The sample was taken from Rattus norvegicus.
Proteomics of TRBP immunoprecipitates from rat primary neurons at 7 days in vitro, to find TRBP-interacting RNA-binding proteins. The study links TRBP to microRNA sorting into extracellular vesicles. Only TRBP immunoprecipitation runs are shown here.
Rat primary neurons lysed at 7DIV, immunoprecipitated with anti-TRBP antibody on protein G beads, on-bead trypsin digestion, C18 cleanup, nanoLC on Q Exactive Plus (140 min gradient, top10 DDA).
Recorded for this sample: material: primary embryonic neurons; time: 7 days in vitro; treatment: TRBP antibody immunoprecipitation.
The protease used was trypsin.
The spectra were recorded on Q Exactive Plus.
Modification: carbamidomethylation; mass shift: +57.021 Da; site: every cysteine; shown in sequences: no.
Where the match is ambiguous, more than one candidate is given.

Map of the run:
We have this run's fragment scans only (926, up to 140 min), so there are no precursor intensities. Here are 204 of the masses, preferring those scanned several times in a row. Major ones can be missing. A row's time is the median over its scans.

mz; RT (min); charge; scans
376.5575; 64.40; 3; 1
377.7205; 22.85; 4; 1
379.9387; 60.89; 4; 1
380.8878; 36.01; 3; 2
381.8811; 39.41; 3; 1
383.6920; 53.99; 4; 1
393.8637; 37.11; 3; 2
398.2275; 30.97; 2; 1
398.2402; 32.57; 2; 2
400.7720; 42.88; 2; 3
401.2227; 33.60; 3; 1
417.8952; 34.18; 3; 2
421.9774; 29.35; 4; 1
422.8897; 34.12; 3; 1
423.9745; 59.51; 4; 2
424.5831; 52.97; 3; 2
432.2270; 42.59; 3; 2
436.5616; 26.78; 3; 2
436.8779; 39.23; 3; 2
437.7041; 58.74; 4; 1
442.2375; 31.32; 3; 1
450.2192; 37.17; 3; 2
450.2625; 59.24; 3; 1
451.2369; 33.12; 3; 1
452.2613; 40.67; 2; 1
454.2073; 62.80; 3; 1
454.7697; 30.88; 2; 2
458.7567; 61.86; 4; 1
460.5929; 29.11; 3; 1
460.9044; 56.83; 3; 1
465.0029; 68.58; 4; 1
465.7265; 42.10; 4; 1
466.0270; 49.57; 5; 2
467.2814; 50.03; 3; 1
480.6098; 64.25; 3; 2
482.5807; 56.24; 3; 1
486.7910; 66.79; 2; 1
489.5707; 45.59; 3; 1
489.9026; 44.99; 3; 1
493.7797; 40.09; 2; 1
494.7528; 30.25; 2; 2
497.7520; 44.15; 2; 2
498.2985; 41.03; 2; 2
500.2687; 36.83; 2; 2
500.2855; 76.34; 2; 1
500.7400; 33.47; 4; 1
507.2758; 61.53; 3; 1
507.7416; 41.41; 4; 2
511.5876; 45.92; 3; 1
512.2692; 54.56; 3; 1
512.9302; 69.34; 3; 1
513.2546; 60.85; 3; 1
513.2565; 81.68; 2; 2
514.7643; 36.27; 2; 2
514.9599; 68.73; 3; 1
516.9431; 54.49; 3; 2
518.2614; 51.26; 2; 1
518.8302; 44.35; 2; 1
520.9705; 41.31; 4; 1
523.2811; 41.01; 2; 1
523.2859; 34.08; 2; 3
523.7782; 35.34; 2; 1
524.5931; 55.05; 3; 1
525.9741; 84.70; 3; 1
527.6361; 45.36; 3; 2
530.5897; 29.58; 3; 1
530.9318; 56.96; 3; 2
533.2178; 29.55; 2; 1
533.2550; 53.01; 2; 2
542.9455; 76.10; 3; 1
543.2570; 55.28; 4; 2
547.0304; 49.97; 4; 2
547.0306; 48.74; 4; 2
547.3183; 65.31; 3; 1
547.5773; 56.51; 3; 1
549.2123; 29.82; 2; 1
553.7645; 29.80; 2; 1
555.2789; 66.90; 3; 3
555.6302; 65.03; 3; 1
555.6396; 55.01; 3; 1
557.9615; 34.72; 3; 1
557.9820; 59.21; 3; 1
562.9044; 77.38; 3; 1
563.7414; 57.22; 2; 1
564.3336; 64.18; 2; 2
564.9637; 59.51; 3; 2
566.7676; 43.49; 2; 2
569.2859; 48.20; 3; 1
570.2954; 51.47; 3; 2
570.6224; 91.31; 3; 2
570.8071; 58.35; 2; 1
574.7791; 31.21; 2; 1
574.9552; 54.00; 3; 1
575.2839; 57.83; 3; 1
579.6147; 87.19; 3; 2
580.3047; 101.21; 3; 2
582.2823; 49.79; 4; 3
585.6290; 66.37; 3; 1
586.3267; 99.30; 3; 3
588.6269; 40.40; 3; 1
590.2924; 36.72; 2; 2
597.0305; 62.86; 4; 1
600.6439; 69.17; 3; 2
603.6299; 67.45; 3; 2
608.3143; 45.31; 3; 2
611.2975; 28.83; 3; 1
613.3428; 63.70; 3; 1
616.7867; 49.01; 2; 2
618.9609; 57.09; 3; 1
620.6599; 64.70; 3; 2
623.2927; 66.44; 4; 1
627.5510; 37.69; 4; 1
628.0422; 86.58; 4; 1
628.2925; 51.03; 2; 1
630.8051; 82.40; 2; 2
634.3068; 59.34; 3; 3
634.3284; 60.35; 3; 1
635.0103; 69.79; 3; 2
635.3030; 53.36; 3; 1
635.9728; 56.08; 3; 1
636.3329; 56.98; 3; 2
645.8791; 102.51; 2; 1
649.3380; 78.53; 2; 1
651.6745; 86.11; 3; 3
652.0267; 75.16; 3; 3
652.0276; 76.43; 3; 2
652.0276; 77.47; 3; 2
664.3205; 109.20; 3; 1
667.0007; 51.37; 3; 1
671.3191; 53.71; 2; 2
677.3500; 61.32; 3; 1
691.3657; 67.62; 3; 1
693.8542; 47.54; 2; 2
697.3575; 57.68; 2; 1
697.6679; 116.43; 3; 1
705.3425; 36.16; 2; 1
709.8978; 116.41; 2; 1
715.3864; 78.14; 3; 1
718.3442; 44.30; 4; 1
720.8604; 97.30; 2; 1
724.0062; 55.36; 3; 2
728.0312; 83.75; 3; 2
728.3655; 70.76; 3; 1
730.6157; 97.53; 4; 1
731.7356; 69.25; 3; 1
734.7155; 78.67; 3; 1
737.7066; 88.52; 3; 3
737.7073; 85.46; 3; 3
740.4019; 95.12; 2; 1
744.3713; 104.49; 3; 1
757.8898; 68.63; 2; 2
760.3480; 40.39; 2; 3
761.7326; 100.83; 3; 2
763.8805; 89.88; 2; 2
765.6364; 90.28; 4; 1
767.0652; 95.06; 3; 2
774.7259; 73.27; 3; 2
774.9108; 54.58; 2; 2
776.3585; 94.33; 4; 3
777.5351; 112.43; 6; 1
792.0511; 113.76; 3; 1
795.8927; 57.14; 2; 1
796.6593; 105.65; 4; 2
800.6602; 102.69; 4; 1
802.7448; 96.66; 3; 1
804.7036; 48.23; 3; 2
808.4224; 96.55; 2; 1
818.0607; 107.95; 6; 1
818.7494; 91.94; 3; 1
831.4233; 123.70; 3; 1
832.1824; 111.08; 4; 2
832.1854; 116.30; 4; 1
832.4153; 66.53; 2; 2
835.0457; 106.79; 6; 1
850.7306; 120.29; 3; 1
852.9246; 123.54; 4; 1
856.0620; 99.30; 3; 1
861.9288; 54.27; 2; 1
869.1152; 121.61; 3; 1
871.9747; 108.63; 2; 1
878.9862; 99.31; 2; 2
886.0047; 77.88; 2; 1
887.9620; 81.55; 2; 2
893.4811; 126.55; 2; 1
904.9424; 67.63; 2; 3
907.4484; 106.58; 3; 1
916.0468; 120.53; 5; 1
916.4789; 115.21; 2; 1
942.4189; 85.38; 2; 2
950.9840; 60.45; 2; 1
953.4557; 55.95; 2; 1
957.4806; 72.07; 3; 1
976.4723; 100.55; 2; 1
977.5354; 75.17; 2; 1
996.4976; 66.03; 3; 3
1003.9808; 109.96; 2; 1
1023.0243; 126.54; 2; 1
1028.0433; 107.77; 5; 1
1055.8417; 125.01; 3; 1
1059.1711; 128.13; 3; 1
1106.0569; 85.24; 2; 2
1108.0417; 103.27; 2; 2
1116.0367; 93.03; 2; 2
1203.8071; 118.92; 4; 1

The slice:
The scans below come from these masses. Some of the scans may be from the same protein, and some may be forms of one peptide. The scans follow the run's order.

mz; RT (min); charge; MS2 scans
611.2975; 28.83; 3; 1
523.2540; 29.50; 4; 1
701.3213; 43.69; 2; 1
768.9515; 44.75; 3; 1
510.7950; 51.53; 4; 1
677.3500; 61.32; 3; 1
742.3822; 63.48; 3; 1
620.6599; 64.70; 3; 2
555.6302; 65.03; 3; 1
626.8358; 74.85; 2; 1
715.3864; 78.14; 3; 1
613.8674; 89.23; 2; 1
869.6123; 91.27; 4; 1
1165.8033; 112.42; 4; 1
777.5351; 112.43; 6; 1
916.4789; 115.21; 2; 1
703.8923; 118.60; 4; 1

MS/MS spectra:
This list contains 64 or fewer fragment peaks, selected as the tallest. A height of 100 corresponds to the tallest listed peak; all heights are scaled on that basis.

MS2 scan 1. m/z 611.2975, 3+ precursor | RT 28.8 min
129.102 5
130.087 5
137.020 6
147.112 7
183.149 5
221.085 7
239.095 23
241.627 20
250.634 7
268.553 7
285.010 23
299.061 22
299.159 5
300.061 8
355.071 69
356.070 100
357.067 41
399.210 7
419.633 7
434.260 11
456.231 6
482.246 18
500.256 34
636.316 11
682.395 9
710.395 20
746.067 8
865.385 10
Assigned peaks:
147.112,y1 +K
434.260,y4 +SSL
636.316,y6 +SD
865.385,y8 +ND
399.210,b3 +RQN
500.256,b4 +T
250.634,b4(2+)
299.159,b5(2+) +P
710.395,b6 +L
129.102,y1-H2O
130.087,y1-NH3
482.246,b4-H2O
241.627,b4-H2O(2+)
682.395,a6
Suggested sequence: RQNTPLQENDSDSSLK, 99%
Protein: LIM and calponin homology domains 1 (Limch1, A0A8I5XVC5)

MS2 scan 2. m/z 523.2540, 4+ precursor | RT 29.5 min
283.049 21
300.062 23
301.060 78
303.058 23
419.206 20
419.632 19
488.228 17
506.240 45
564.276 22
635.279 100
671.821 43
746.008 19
Assigned peaks:
564.276,y9(2+)
671.821,y11(2+) +SQ
419.206,b3 +RFD
506.240,b4 +S
635.279,b5 +E
488.228,b4-H2O
Suggested sequence: RFDSELSQAHEETQREK, 90%
Protein: Unconventional myosin-XVIIIa (Myo18a, D3ZFD0)

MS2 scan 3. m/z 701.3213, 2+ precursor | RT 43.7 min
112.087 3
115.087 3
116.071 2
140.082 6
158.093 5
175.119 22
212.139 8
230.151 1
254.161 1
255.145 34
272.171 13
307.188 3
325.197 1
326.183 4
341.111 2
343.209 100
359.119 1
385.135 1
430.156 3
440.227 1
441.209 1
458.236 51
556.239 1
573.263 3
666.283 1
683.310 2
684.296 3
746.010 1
Assigned peaks: no ion series assigned
Suggested sequence: no confident match

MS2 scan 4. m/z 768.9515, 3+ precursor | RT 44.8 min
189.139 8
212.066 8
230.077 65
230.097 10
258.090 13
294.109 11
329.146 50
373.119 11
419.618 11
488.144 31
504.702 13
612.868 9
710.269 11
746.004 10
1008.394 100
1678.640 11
Assigned peaks:
710.269,y5
1008.394,y8 +PSN
504.702,y8(2+)
230.077,b2 +ND
329.146,b3 +V
212.066,b2-H2O
230.097,PC-CO internal
258.090,PC internal
373.119,PCD internal
488.144,PCDD internal
Suggested sequence: NDVPCDDFSSCPSNNTCCR, 60%
Protein: Progranulin (Grn, P23785), if the peptide is right

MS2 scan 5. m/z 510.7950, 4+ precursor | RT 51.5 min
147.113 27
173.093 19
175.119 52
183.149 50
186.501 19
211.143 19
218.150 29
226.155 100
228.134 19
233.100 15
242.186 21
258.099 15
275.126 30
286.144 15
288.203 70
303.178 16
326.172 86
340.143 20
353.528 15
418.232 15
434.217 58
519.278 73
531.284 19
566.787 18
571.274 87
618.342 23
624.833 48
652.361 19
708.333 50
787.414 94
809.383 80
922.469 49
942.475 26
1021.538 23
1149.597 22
Assigned peaks:
175.119,y1 +R
303.178,y2 +Q
434.217,y3 +M
571.274,y4 +H
286.144,y4(2+)
708.333,y5 +H
809.383,y6 +T
922.469,y7 +I
1021.538,y8 +V
1149.597,y9 +Q
624.833,y10(2+) +V
787.414,y13(2+) +PID
242.186,b2 +LK
566.787,y9-NH3(2+)
183.149,PI-CO internal
211.143,PI internal
226.155,KP internal
228.134,VQ internal
275.126,HH internal
326.172,PID internal
Suggested sequence: LKPKPIDVQVITHHMQR, 50%; or IKPKPVEVQVITHHMQR, 35%
Protein: Actin-related protein 3 (Actr3, Q4V7C7), if the peptide is right

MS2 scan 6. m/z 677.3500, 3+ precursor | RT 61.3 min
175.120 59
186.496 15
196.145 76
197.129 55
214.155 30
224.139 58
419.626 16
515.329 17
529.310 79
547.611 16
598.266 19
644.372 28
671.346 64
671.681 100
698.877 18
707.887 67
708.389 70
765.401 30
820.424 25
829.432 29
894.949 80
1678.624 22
Assigned peaks:
175.120,y1 +R
515.329,y4 +QVL
644.372,y5 +E
529.310,y8(2+) +RKE
707.887,y11(2+) +ELD
765.401,y12(2+) +D
829.432,y13(2+) +Q
894.949,y14(2+) +M
698.877,y11-H2O(2+)
820.424,y13-H2O(2+)
224.139,b2-H2O
598.266,b5-H2O
214.155,a2
671.346,precursor-H2O(3+)
671.681,precursor-NH3(3+)
708.389,y11(2+)+i
Suggested sequence: QLMQDELDRKEEQVLR, 99%
Protein: Unconventional myosin-Va (Myo5a, Q9QYF3)

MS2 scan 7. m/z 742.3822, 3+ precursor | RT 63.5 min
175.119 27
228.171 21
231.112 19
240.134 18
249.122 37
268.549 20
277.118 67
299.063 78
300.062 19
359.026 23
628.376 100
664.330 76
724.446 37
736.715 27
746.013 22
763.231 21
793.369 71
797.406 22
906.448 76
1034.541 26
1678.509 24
Assigned peaks:
175.119,y1 +R
664.330,y6
793.369,y7 +E
906.448,y8 +L
1034.541,y9 +K
277.118,b2 +EF
249.122,a2
736.715,precursor-NH3(3+)
228.171,VK internal
Suggested sequence: EFVEKTDGSVVKLESSVSER, 90%
Protein: Neurabin-1 (Ppp1r9a, O35867)

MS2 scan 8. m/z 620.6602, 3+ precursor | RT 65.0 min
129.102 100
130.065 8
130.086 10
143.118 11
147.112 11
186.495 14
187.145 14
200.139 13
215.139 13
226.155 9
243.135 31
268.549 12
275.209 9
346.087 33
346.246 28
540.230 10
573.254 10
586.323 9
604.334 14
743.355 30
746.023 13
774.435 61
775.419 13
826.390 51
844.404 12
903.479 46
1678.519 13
Assigned peaks:
147.112,y1 +K
275.209,y2 +K
346.246,y3 +A
604.334,y5 +EE
774.435,y7 +GL
903.479,y8 +E
573.254,b5
743.355,b7 +LG
844.404,b8 +T
129.102,y1-H2O
130.086,y1-NH3
586.323,y5-H2O
826.390,b8-H2O
187.145,TI-CO internal
200.139,AK internal
215.139,TI internal
243.135,IE internal
346.087,DDD internal
Suggested sequence: KVDDDLGTIEGLEEAKK, 99%
Protein: Myosin-10 (Myh10, Q9JLT0)

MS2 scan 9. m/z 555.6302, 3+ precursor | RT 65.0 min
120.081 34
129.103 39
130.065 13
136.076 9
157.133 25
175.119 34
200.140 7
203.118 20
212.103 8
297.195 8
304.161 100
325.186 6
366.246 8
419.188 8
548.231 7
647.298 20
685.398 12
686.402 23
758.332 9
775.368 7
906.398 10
Assigned peaks:
175.119,y1 +R
304.161,y2 +E
419.188,y3 +D
548.231,y4 +E
647.298,y5 +V
906.398,y7 +MQ
758.332,y6-NH3
120.081,imm F
Suggested sequence: KLKEIFMQVEDER, 99%
Protein: Myosin-10 (Myh10, Q9JLT0)

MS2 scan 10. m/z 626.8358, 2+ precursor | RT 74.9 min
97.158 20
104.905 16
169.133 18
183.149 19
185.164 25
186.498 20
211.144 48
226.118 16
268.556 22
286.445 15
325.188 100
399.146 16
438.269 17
Assigned peaks:
211.144,b2 +LP
325.188,b3 +N
438.269,b4 +L
183.149,a2
Suggested sequence: LPNLLGHETMK, 55%
Protein: Secreted frizzled-related protein 2 (Sfrp2, F7EPG0), if the peptide is right

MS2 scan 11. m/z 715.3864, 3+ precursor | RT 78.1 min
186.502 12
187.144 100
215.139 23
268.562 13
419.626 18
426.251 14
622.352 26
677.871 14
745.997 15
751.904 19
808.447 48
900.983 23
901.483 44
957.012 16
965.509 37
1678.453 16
Assigned peaks:
426.251,y4
622.352,y12(2+)
751.904,y14(2+) +MQ
808.447,y15(2+) +L
900.983,y17(2+) +GQ
965.509,y18(2+) +E
215.139,b2 +TL
677.871,y13-NH3(2+)
187.144,a2
901.483,y17(2+)+i
Suggested sequence: TLEGQLMQHSGLGIPRPGPR, 90%
Protein: Unconventional myosin-XVIIIa (Myo18a, D3ZFD0)

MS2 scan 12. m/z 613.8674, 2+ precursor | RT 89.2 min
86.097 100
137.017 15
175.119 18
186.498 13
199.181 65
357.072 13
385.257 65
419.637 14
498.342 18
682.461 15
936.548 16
Assigned peaks:
175.119,y1 +R
385.257,y3 +PI
498.342,y4 +L
682.461,y6 +AL
199.181,a2
86.097,imm L/I
Suggested sequence: LIGNM(+15.99)ALLPIR, 80%
Protein: Actin-related protein 2/3 complex subunit 3 (Arpc3_predicted, A6J198), if the peptide is right

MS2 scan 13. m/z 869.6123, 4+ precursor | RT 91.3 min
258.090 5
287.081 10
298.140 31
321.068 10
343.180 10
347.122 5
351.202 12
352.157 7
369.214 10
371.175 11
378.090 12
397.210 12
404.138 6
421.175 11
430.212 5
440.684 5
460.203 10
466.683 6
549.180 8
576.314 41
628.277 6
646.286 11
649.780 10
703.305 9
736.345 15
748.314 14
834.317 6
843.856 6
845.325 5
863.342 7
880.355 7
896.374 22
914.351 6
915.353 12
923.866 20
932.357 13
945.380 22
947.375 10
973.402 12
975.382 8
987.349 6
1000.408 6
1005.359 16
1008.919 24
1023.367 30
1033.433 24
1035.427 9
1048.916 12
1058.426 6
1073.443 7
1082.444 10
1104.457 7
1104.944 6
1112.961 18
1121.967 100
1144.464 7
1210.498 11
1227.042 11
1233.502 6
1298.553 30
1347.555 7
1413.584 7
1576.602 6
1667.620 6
Assigned peaks:
351.202,y3 +GFK
576.314,y5 +PQ
736.345,y6 +C
896.374,y7 +C
1033.433,y8 +H
1298.553,y10 +HQ
649.780,y10(2+)
1413.584,y11 +D
843.856,y13(2+) +CL
923.866,y14(2+) +C
973.402,y15(2+) +V
1008.919,y16(2+) +A
1073.443,y17(2+) +E
1121.967,y18(2+) +P
748.314,y18(3+)
1227.042,y20(2+) +PI
460.203,b5
646.286,b6 +W
703.305,b7 +G
863.342,b8 +C
1023.367,b9 +C
1233.502,b11 +PI
1144.464,y9-NH3
915.353,y14-NH3(2+)
1000.408,y16-NH3(2+)
1112.961,y18-H2O(2+)
628.277,b6-H2O
845.325,b8-H2O
1005.359,b9-H2O
258.090,CP internal
298.140,PEA internal
321.068,CC internal
347.122,SSGD internal
371.175,CPI internal
378.090,GCC internal
397.210,PEAV internal
404.138,WGC internal
430.212,PQGF internal
549.180,CCLD internal
Suggested sequence: LSSGDWGCCPIPEAVCCLDHQHCCPQGFK, 99%
Protein: a variant or close relative of Progranulin (Grn, P23785)

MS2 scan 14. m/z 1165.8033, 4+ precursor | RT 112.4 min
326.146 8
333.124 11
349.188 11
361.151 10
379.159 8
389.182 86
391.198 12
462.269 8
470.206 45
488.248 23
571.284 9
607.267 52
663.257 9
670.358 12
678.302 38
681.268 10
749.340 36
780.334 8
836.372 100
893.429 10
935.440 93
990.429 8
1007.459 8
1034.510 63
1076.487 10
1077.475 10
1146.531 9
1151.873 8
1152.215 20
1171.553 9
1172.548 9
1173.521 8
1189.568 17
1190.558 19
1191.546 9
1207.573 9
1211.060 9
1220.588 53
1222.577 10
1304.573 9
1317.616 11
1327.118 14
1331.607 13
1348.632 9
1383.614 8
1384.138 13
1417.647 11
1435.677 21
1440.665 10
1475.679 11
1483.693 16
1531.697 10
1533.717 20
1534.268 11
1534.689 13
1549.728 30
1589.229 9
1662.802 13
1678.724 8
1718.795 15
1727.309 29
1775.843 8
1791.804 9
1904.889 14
Assigned peaks:
389.182,y7(2+)
1533.717,y13
893.429,y22(3+)
935.440,b17(2+)
1189.568,b30(3+)
1076.487,y10-H2O
1077.475,y10-NH3
Suggested sequence: (+42.01)-ESHLSTSCLAFQSPNPALTFCVKTHDRLYYM(+15.99)VAPSAEAM(+15.99)R, 30%; or ESHLSTSCLAFQSPNPALTFCVK(+42.01)THDRLYYM(+15.99)VAPSAEAM(+15.99)R, 5%
Protein: Phldb1 protein (Phldb1, Q3SWT3), if the peptide is right

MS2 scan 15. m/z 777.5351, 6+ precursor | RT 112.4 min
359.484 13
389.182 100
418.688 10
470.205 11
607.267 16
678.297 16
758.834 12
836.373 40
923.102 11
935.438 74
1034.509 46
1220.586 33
Assigned peaks:
389.182,y7(2+)
935.438,b17(2+)
758.834,y13-NH3(2+)
Suggested sequence: (+42.01)-ESHLSTSCLAFQSPNPALTFCVKTHDRLYYM(+15.99)VAPSAEAM(+15.99)R, 55%
Protein: Phldb1 protein (Phldb1, Q3SWT3), if the peptide is right

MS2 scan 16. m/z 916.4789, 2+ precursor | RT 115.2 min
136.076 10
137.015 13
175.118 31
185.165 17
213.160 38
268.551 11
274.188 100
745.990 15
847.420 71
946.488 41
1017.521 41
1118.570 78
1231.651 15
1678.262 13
Assigned peaks:
175.118,y1 +R
274.188,y2 +V
847.420,y7
946.488,y8 +V
1017.521,y9 +A
1118.570,y10 +T
1231.651,y11 +L
213.160,b2 +VL
185.165,a2
Suggested sequence: VLMEQLTAVSEELDVR, 99%
Protein: Unconventional myosin-Va (Myo5a, Q9QYF3)

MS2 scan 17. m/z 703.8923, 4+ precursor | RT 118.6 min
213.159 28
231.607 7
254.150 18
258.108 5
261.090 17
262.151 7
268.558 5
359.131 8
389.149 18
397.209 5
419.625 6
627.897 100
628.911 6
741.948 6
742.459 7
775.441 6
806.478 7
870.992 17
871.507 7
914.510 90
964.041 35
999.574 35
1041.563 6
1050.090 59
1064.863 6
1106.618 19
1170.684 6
Assigned peaks:
627.897,y10(2+)
741.948,y12(2+) +LD
806.478,y13(2+) +E
870.992,y14(2+) +E
914.510,y15(2+) +S
964.041,y16(2+) +V
999.574,y17(2+) +A
1050.090,y18(2+) +T
1106.618,y19(2+) +L
213.159,b2 +VL
1041.563,y18-NH3(2+)
258.108,EQ internal
261.090,ME internal
389.149,MEQ internal
Suggested sequence: VLMEQLTAVSEELDVRKEEVLILR, 90%
Protein: Unconventional myosin-Va (Myo5a, Q9QYF3)

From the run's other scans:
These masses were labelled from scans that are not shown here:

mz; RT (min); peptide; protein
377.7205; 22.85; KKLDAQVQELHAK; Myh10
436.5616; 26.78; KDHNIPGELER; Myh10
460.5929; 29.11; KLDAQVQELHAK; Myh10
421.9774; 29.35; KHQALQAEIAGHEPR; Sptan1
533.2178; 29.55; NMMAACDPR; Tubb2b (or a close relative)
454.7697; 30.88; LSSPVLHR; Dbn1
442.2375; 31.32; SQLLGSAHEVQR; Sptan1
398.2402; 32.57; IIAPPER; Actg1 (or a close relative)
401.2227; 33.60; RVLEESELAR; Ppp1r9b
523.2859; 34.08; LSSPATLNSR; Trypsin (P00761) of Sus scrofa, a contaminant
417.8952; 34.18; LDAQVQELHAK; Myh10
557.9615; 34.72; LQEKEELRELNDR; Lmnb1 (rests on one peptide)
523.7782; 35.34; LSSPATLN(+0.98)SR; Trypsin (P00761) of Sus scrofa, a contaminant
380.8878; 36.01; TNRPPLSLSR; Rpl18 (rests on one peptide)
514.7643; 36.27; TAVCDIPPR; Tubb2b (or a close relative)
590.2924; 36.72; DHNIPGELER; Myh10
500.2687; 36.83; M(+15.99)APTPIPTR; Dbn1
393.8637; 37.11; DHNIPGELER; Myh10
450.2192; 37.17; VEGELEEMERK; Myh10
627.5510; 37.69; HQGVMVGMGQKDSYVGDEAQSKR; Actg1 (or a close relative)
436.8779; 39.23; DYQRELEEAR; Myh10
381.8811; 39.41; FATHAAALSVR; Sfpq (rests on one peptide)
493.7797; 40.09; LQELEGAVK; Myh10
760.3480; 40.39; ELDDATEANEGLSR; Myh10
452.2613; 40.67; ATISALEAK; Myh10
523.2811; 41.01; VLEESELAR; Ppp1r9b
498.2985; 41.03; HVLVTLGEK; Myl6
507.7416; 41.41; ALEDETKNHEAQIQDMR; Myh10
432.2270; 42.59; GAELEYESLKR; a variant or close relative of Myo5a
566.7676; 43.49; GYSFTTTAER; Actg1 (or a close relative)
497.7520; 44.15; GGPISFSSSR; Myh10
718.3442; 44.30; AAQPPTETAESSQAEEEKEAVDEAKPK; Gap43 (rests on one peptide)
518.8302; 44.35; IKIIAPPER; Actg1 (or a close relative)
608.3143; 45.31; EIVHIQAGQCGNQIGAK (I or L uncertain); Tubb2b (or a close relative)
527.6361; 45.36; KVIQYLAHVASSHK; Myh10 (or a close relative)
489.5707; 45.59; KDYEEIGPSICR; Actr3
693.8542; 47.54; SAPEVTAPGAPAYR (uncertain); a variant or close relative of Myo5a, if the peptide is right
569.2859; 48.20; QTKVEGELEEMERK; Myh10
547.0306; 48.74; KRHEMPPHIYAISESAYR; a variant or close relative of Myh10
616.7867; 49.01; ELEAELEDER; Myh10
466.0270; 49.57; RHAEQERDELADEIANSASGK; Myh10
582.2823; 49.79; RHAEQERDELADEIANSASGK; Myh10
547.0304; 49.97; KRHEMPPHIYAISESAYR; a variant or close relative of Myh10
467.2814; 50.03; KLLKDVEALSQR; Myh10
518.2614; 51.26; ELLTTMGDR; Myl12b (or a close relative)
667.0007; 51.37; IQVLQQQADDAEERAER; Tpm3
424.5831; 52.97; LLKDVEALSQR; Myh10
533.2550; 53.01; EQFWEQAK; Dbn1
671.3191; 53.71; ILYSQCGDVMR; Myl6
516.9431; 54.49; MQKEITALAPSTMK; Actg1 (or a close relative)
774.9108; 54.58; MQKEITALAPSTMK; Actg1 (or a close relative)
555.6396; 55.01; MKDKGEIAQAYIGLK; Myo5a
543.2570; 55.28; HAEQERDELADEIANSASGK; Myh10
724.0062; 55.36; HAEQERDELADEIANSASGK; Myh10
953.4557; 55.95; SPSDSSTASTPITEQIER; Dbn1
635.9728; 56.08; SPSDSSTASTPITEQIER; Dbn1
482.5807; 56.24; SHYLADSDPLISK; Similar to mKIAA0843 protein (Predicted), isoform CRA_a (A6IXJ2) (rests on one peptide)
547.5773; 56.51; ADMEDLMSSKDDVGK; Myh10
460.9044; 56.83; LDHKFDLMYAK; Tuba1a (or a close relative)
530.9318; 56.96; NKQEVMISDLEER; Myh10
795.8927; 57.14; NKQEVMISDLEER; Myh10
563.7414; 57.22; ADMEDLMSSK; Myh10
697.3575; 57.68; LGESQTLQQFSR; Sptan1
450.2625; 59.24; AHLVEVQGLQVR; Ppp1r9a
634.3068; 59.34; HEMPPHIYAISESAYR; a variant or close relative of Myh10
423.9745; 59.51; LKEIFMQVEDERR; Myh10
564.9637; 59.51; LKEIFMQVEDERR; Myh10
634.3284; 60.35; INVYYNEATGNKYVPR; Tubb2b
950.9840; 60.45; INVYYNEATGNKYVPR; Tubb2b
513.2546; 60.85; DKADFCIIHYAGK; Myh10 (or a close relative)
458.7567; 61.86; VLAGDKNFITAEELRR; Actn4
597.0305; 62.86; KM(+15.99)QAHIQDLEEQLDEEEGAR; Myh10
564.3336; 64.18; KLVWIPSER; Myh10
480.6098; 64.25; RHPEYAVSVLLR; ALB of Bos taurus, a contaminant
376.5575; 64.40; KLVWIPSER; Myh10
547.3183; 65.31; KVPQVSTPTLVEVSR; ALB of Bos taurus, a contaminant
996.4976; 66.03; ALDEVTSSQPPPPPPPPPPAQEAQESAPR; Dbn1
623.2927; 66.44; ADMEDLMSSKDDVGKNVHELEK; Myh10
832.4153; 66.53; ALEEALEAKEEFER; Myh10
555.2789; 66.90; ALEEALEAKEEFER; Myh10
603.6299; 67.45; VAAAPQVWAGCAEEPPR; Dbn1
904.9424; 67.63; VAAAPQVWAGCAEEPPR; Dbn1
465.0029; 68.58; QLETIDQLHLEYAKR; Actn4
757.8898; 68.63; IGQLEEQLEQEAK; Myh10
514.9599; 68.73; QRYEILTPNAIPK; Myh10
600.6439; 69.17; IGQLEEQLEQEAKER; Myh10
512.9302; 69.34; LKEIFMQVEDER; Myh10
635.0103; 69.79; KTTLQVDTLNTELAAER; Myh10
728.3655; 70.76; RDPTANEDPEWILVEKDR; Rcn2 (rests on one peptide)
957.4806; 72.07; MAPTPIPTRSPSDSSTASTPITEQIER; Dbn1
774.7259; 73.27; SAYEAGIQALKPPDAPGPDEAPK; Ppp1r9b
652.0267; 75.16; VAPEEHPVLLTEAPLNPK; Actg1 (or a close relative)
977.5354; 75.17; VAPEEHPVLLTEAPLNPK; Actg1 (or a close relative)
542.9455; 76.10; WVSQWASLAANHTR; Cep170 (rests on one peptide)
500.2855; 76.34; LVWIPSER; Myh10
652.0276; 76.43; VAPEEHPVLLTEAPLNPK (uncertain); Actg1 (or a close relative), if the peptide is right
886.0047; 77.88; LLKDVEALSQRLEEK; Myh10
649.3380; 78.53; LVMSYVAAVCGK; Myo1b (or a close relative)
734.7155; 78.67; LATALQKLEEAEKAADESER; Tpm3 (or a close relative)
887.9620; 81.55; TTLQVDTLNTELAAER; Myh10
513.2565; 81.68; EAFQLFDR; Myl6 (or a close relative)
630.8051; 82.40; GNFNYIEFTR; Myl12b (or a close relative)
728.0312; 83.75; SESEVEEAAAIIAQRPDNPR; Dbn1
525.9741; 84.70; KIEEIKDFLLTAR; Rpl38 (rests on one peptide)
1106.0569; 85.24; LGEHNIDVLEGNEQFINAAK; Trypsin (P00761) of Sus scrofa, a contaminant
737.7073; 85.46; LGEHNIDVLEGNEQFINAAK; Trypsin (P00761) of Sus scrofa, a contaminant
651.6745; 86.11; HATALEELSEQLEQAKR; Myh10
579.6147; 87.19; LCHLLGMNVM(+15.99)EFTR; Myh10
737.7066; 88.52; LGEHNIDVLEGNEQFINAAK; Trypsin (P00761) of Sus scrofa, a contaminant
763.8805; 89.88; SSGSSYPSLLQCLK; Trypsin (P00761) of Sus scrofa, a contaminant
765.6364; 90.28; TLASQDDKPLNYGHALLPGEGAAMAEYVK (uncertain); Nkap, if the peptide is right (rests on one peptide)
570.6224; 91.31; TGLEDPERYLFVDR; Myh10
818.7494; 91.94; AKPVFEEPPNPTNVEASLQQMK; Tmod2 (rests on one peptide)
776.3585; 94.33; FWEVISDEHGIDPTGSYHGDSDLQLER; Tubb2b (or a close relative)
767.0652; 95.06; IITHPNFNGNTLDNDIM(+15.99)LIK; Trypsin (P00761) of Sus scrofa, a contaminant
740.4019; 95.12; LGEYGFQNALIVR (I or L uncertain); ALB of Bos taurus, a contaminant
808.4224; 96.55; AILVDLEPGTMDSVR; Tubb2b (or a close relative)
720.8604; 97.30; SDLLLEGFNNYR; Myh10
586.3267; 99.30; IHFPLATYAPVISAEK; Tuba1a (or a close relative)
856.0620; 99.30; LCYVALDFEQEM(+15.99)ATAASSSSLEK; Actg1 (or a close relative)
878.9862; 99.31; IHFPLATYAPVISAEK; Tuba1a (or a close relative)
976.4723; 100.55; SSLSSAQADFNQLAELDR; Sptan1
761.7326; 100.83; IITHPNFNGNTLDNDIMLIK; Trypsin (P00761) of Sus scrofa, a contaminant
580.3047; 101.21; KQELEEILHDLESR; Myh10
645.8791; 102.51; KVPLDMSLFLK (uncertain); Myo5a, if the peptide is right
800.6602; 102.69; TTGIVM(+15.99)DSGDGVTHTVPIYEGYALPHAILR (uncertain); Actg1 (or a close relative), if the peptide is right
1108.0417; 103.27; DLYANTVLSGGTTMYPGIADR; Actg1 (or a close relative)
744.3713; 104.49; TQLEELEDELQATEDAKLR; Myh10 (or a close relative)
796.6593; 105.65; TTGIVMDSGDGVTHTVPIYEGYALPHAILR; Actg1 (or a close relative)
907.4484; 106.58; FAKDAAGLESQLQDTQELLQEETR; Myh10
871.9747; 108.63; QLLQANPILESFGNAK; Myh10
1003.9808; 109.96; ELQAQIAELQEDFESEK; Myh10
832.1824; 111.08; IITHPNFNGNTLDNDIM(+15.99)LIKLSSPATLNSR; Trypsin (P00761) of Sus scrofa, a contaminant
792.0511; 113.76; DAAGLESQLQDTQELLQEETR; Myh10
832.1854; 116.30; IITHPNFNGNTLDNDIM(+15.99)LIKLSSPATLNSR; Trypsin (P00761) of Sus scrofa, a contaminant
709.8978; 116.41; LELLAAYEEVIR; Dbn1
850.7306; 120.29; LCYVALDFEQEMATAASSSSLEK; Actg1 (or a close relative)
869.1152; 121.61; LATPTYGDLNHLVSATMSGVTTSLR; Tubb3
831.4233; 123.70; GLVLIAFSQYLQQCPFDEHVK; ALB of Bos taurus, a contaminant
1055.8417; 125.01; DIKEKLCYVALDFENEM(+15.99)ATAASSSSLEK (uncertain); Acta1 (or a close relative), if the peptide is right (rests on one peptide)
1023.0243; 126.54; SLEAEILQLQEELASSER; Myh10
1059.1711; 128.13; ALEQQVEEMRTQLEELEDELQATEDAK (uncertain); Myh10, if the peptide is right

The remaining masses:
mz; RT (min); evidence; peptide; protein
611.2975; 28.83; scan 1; RQNTPLQENDSDSSLK; Limch1
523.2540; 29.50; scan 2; RFDSELSQAHEETQREK; Myo18a
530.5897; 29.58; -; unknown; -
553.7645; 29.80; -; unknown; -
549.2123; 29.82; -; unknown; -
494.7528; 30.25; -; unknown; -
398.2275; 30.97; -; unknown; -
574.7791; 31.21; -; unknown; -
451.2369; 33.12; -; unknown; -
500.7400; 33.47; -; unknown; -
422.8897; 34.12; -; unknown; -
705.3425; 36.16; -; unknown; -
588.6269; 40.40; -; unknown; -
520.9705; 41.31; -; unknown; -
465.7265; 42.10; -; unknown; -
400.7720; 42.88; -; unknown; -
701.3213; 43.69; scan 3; unknown; -
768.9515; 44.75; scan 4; NDVPCDDFSSCPSNNTCCR (uncertain); Grn, if the peptide is right
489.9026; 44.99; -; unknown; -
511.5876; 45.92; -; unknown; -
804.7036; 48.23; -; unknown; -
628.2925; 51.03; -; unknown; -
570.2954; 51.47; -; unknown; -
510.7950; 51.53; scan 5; LKPKPIDVQVITHHMQR (uncertain); Actr3, if the peptide is right
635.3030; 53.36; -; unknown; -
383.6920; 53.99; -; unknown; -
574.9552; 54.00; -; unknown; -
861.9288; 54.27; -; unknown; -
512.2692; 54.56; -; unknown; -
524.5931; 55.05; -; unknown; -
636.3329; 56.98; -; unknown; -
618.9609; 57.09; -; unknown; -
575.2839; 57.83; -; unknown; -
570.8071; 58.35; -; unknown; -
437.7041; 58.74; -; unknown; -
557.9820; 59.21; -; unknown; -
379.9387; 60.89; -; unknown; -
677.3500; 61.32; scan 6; QLMQDELDRKEEQVLR; Myo5a
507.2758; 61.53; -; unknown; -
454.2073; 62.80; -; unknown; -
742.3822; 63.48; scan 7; EFVEKTDGSVVKLESSVSER; Ppp1r9a
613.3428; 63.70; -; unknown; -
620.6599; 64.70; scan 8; KVDDDLGTIEGLEEAKK; Myh10
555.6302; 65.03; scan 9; KLKEIFMQVEDER; Myh10
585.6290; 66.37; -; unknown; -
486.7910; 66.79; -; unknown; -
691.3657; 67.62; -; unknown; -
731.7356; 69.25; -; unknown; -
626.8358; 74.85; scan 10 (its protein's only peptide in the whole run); LPNLLGHETMK (uncertain); Sfrp2, if the peptide is right (rests on one peptide)
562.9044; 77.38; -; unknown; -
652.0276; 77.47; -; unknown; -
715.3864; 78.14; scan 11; TLEGQLMQHSGLGIPRPGPR; Myo18a
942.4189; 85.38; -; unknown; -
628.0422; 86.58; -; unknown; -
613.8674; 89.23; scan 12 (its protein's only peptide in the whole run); LIGNM(+15.99)ALLPIR (uncertain); Actin-related protein 2/3 complex subunit 3 (A6J198), if the peptide is right (rests on one peptide)
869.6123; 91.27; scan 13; LSSGDWGCCPIPEAVCCLDHQHCCPQGFK; a variant or close relative of Grn
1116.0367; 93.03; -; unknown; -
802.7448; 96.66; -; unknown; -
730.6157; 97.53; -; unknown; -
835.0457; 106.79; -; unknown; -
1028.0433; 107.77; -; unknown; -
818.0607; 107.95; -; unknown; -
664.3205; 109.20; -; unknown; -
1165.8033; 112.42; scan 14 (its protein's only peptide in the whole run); (+42.01)-ESHLSTSCLAFQSPNPALTFCVKTHDRLYYM(+15.99)VAPSAEAM(+15.99)R (only a guess); Phldb1, if the peptide is right (rests on one peptide)
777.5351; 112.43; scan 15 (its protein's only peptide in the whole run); (+42.01)-ESHLSTSCLAFQSPNPALTFCVKTHDRLYYM(+15.99)VAPSAEAM(+15.99)R (uncertain); Phldb1, if the peptide is right (rests on one peptide)
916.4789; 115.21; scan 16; VLMEQLTAVSEELDVR; Myo5a
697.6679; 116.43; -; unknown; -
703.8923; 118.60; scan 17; VLMEQLTAVSEELDVRKEEVLILR; Myo5a
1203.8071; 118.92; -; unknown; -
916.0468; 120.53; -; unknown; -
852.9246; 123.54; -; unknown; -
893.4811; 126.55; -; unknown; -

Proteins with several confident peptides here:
- Scans 2 and 11: 2 peptides of Unconventional myosin-XVIIIa (Myo18a, D3ZFD0). These scans cover residues 171-190 and 1452-1468 of its 2044 residues.
- Scans 6, 16 and 17: 3 peptides of Unconventional myosin-Va (Myo5a, Q9QYF3). These scans cover residues 1170-1185 and 1247-1270 of its 1828 residues.
- Scans 8 and 9: 2 peptides of Myosin-10 (Myh10, Q9JLT0). These scans cover residues 1379-1395 and 1850-1862 of its 1976 residues.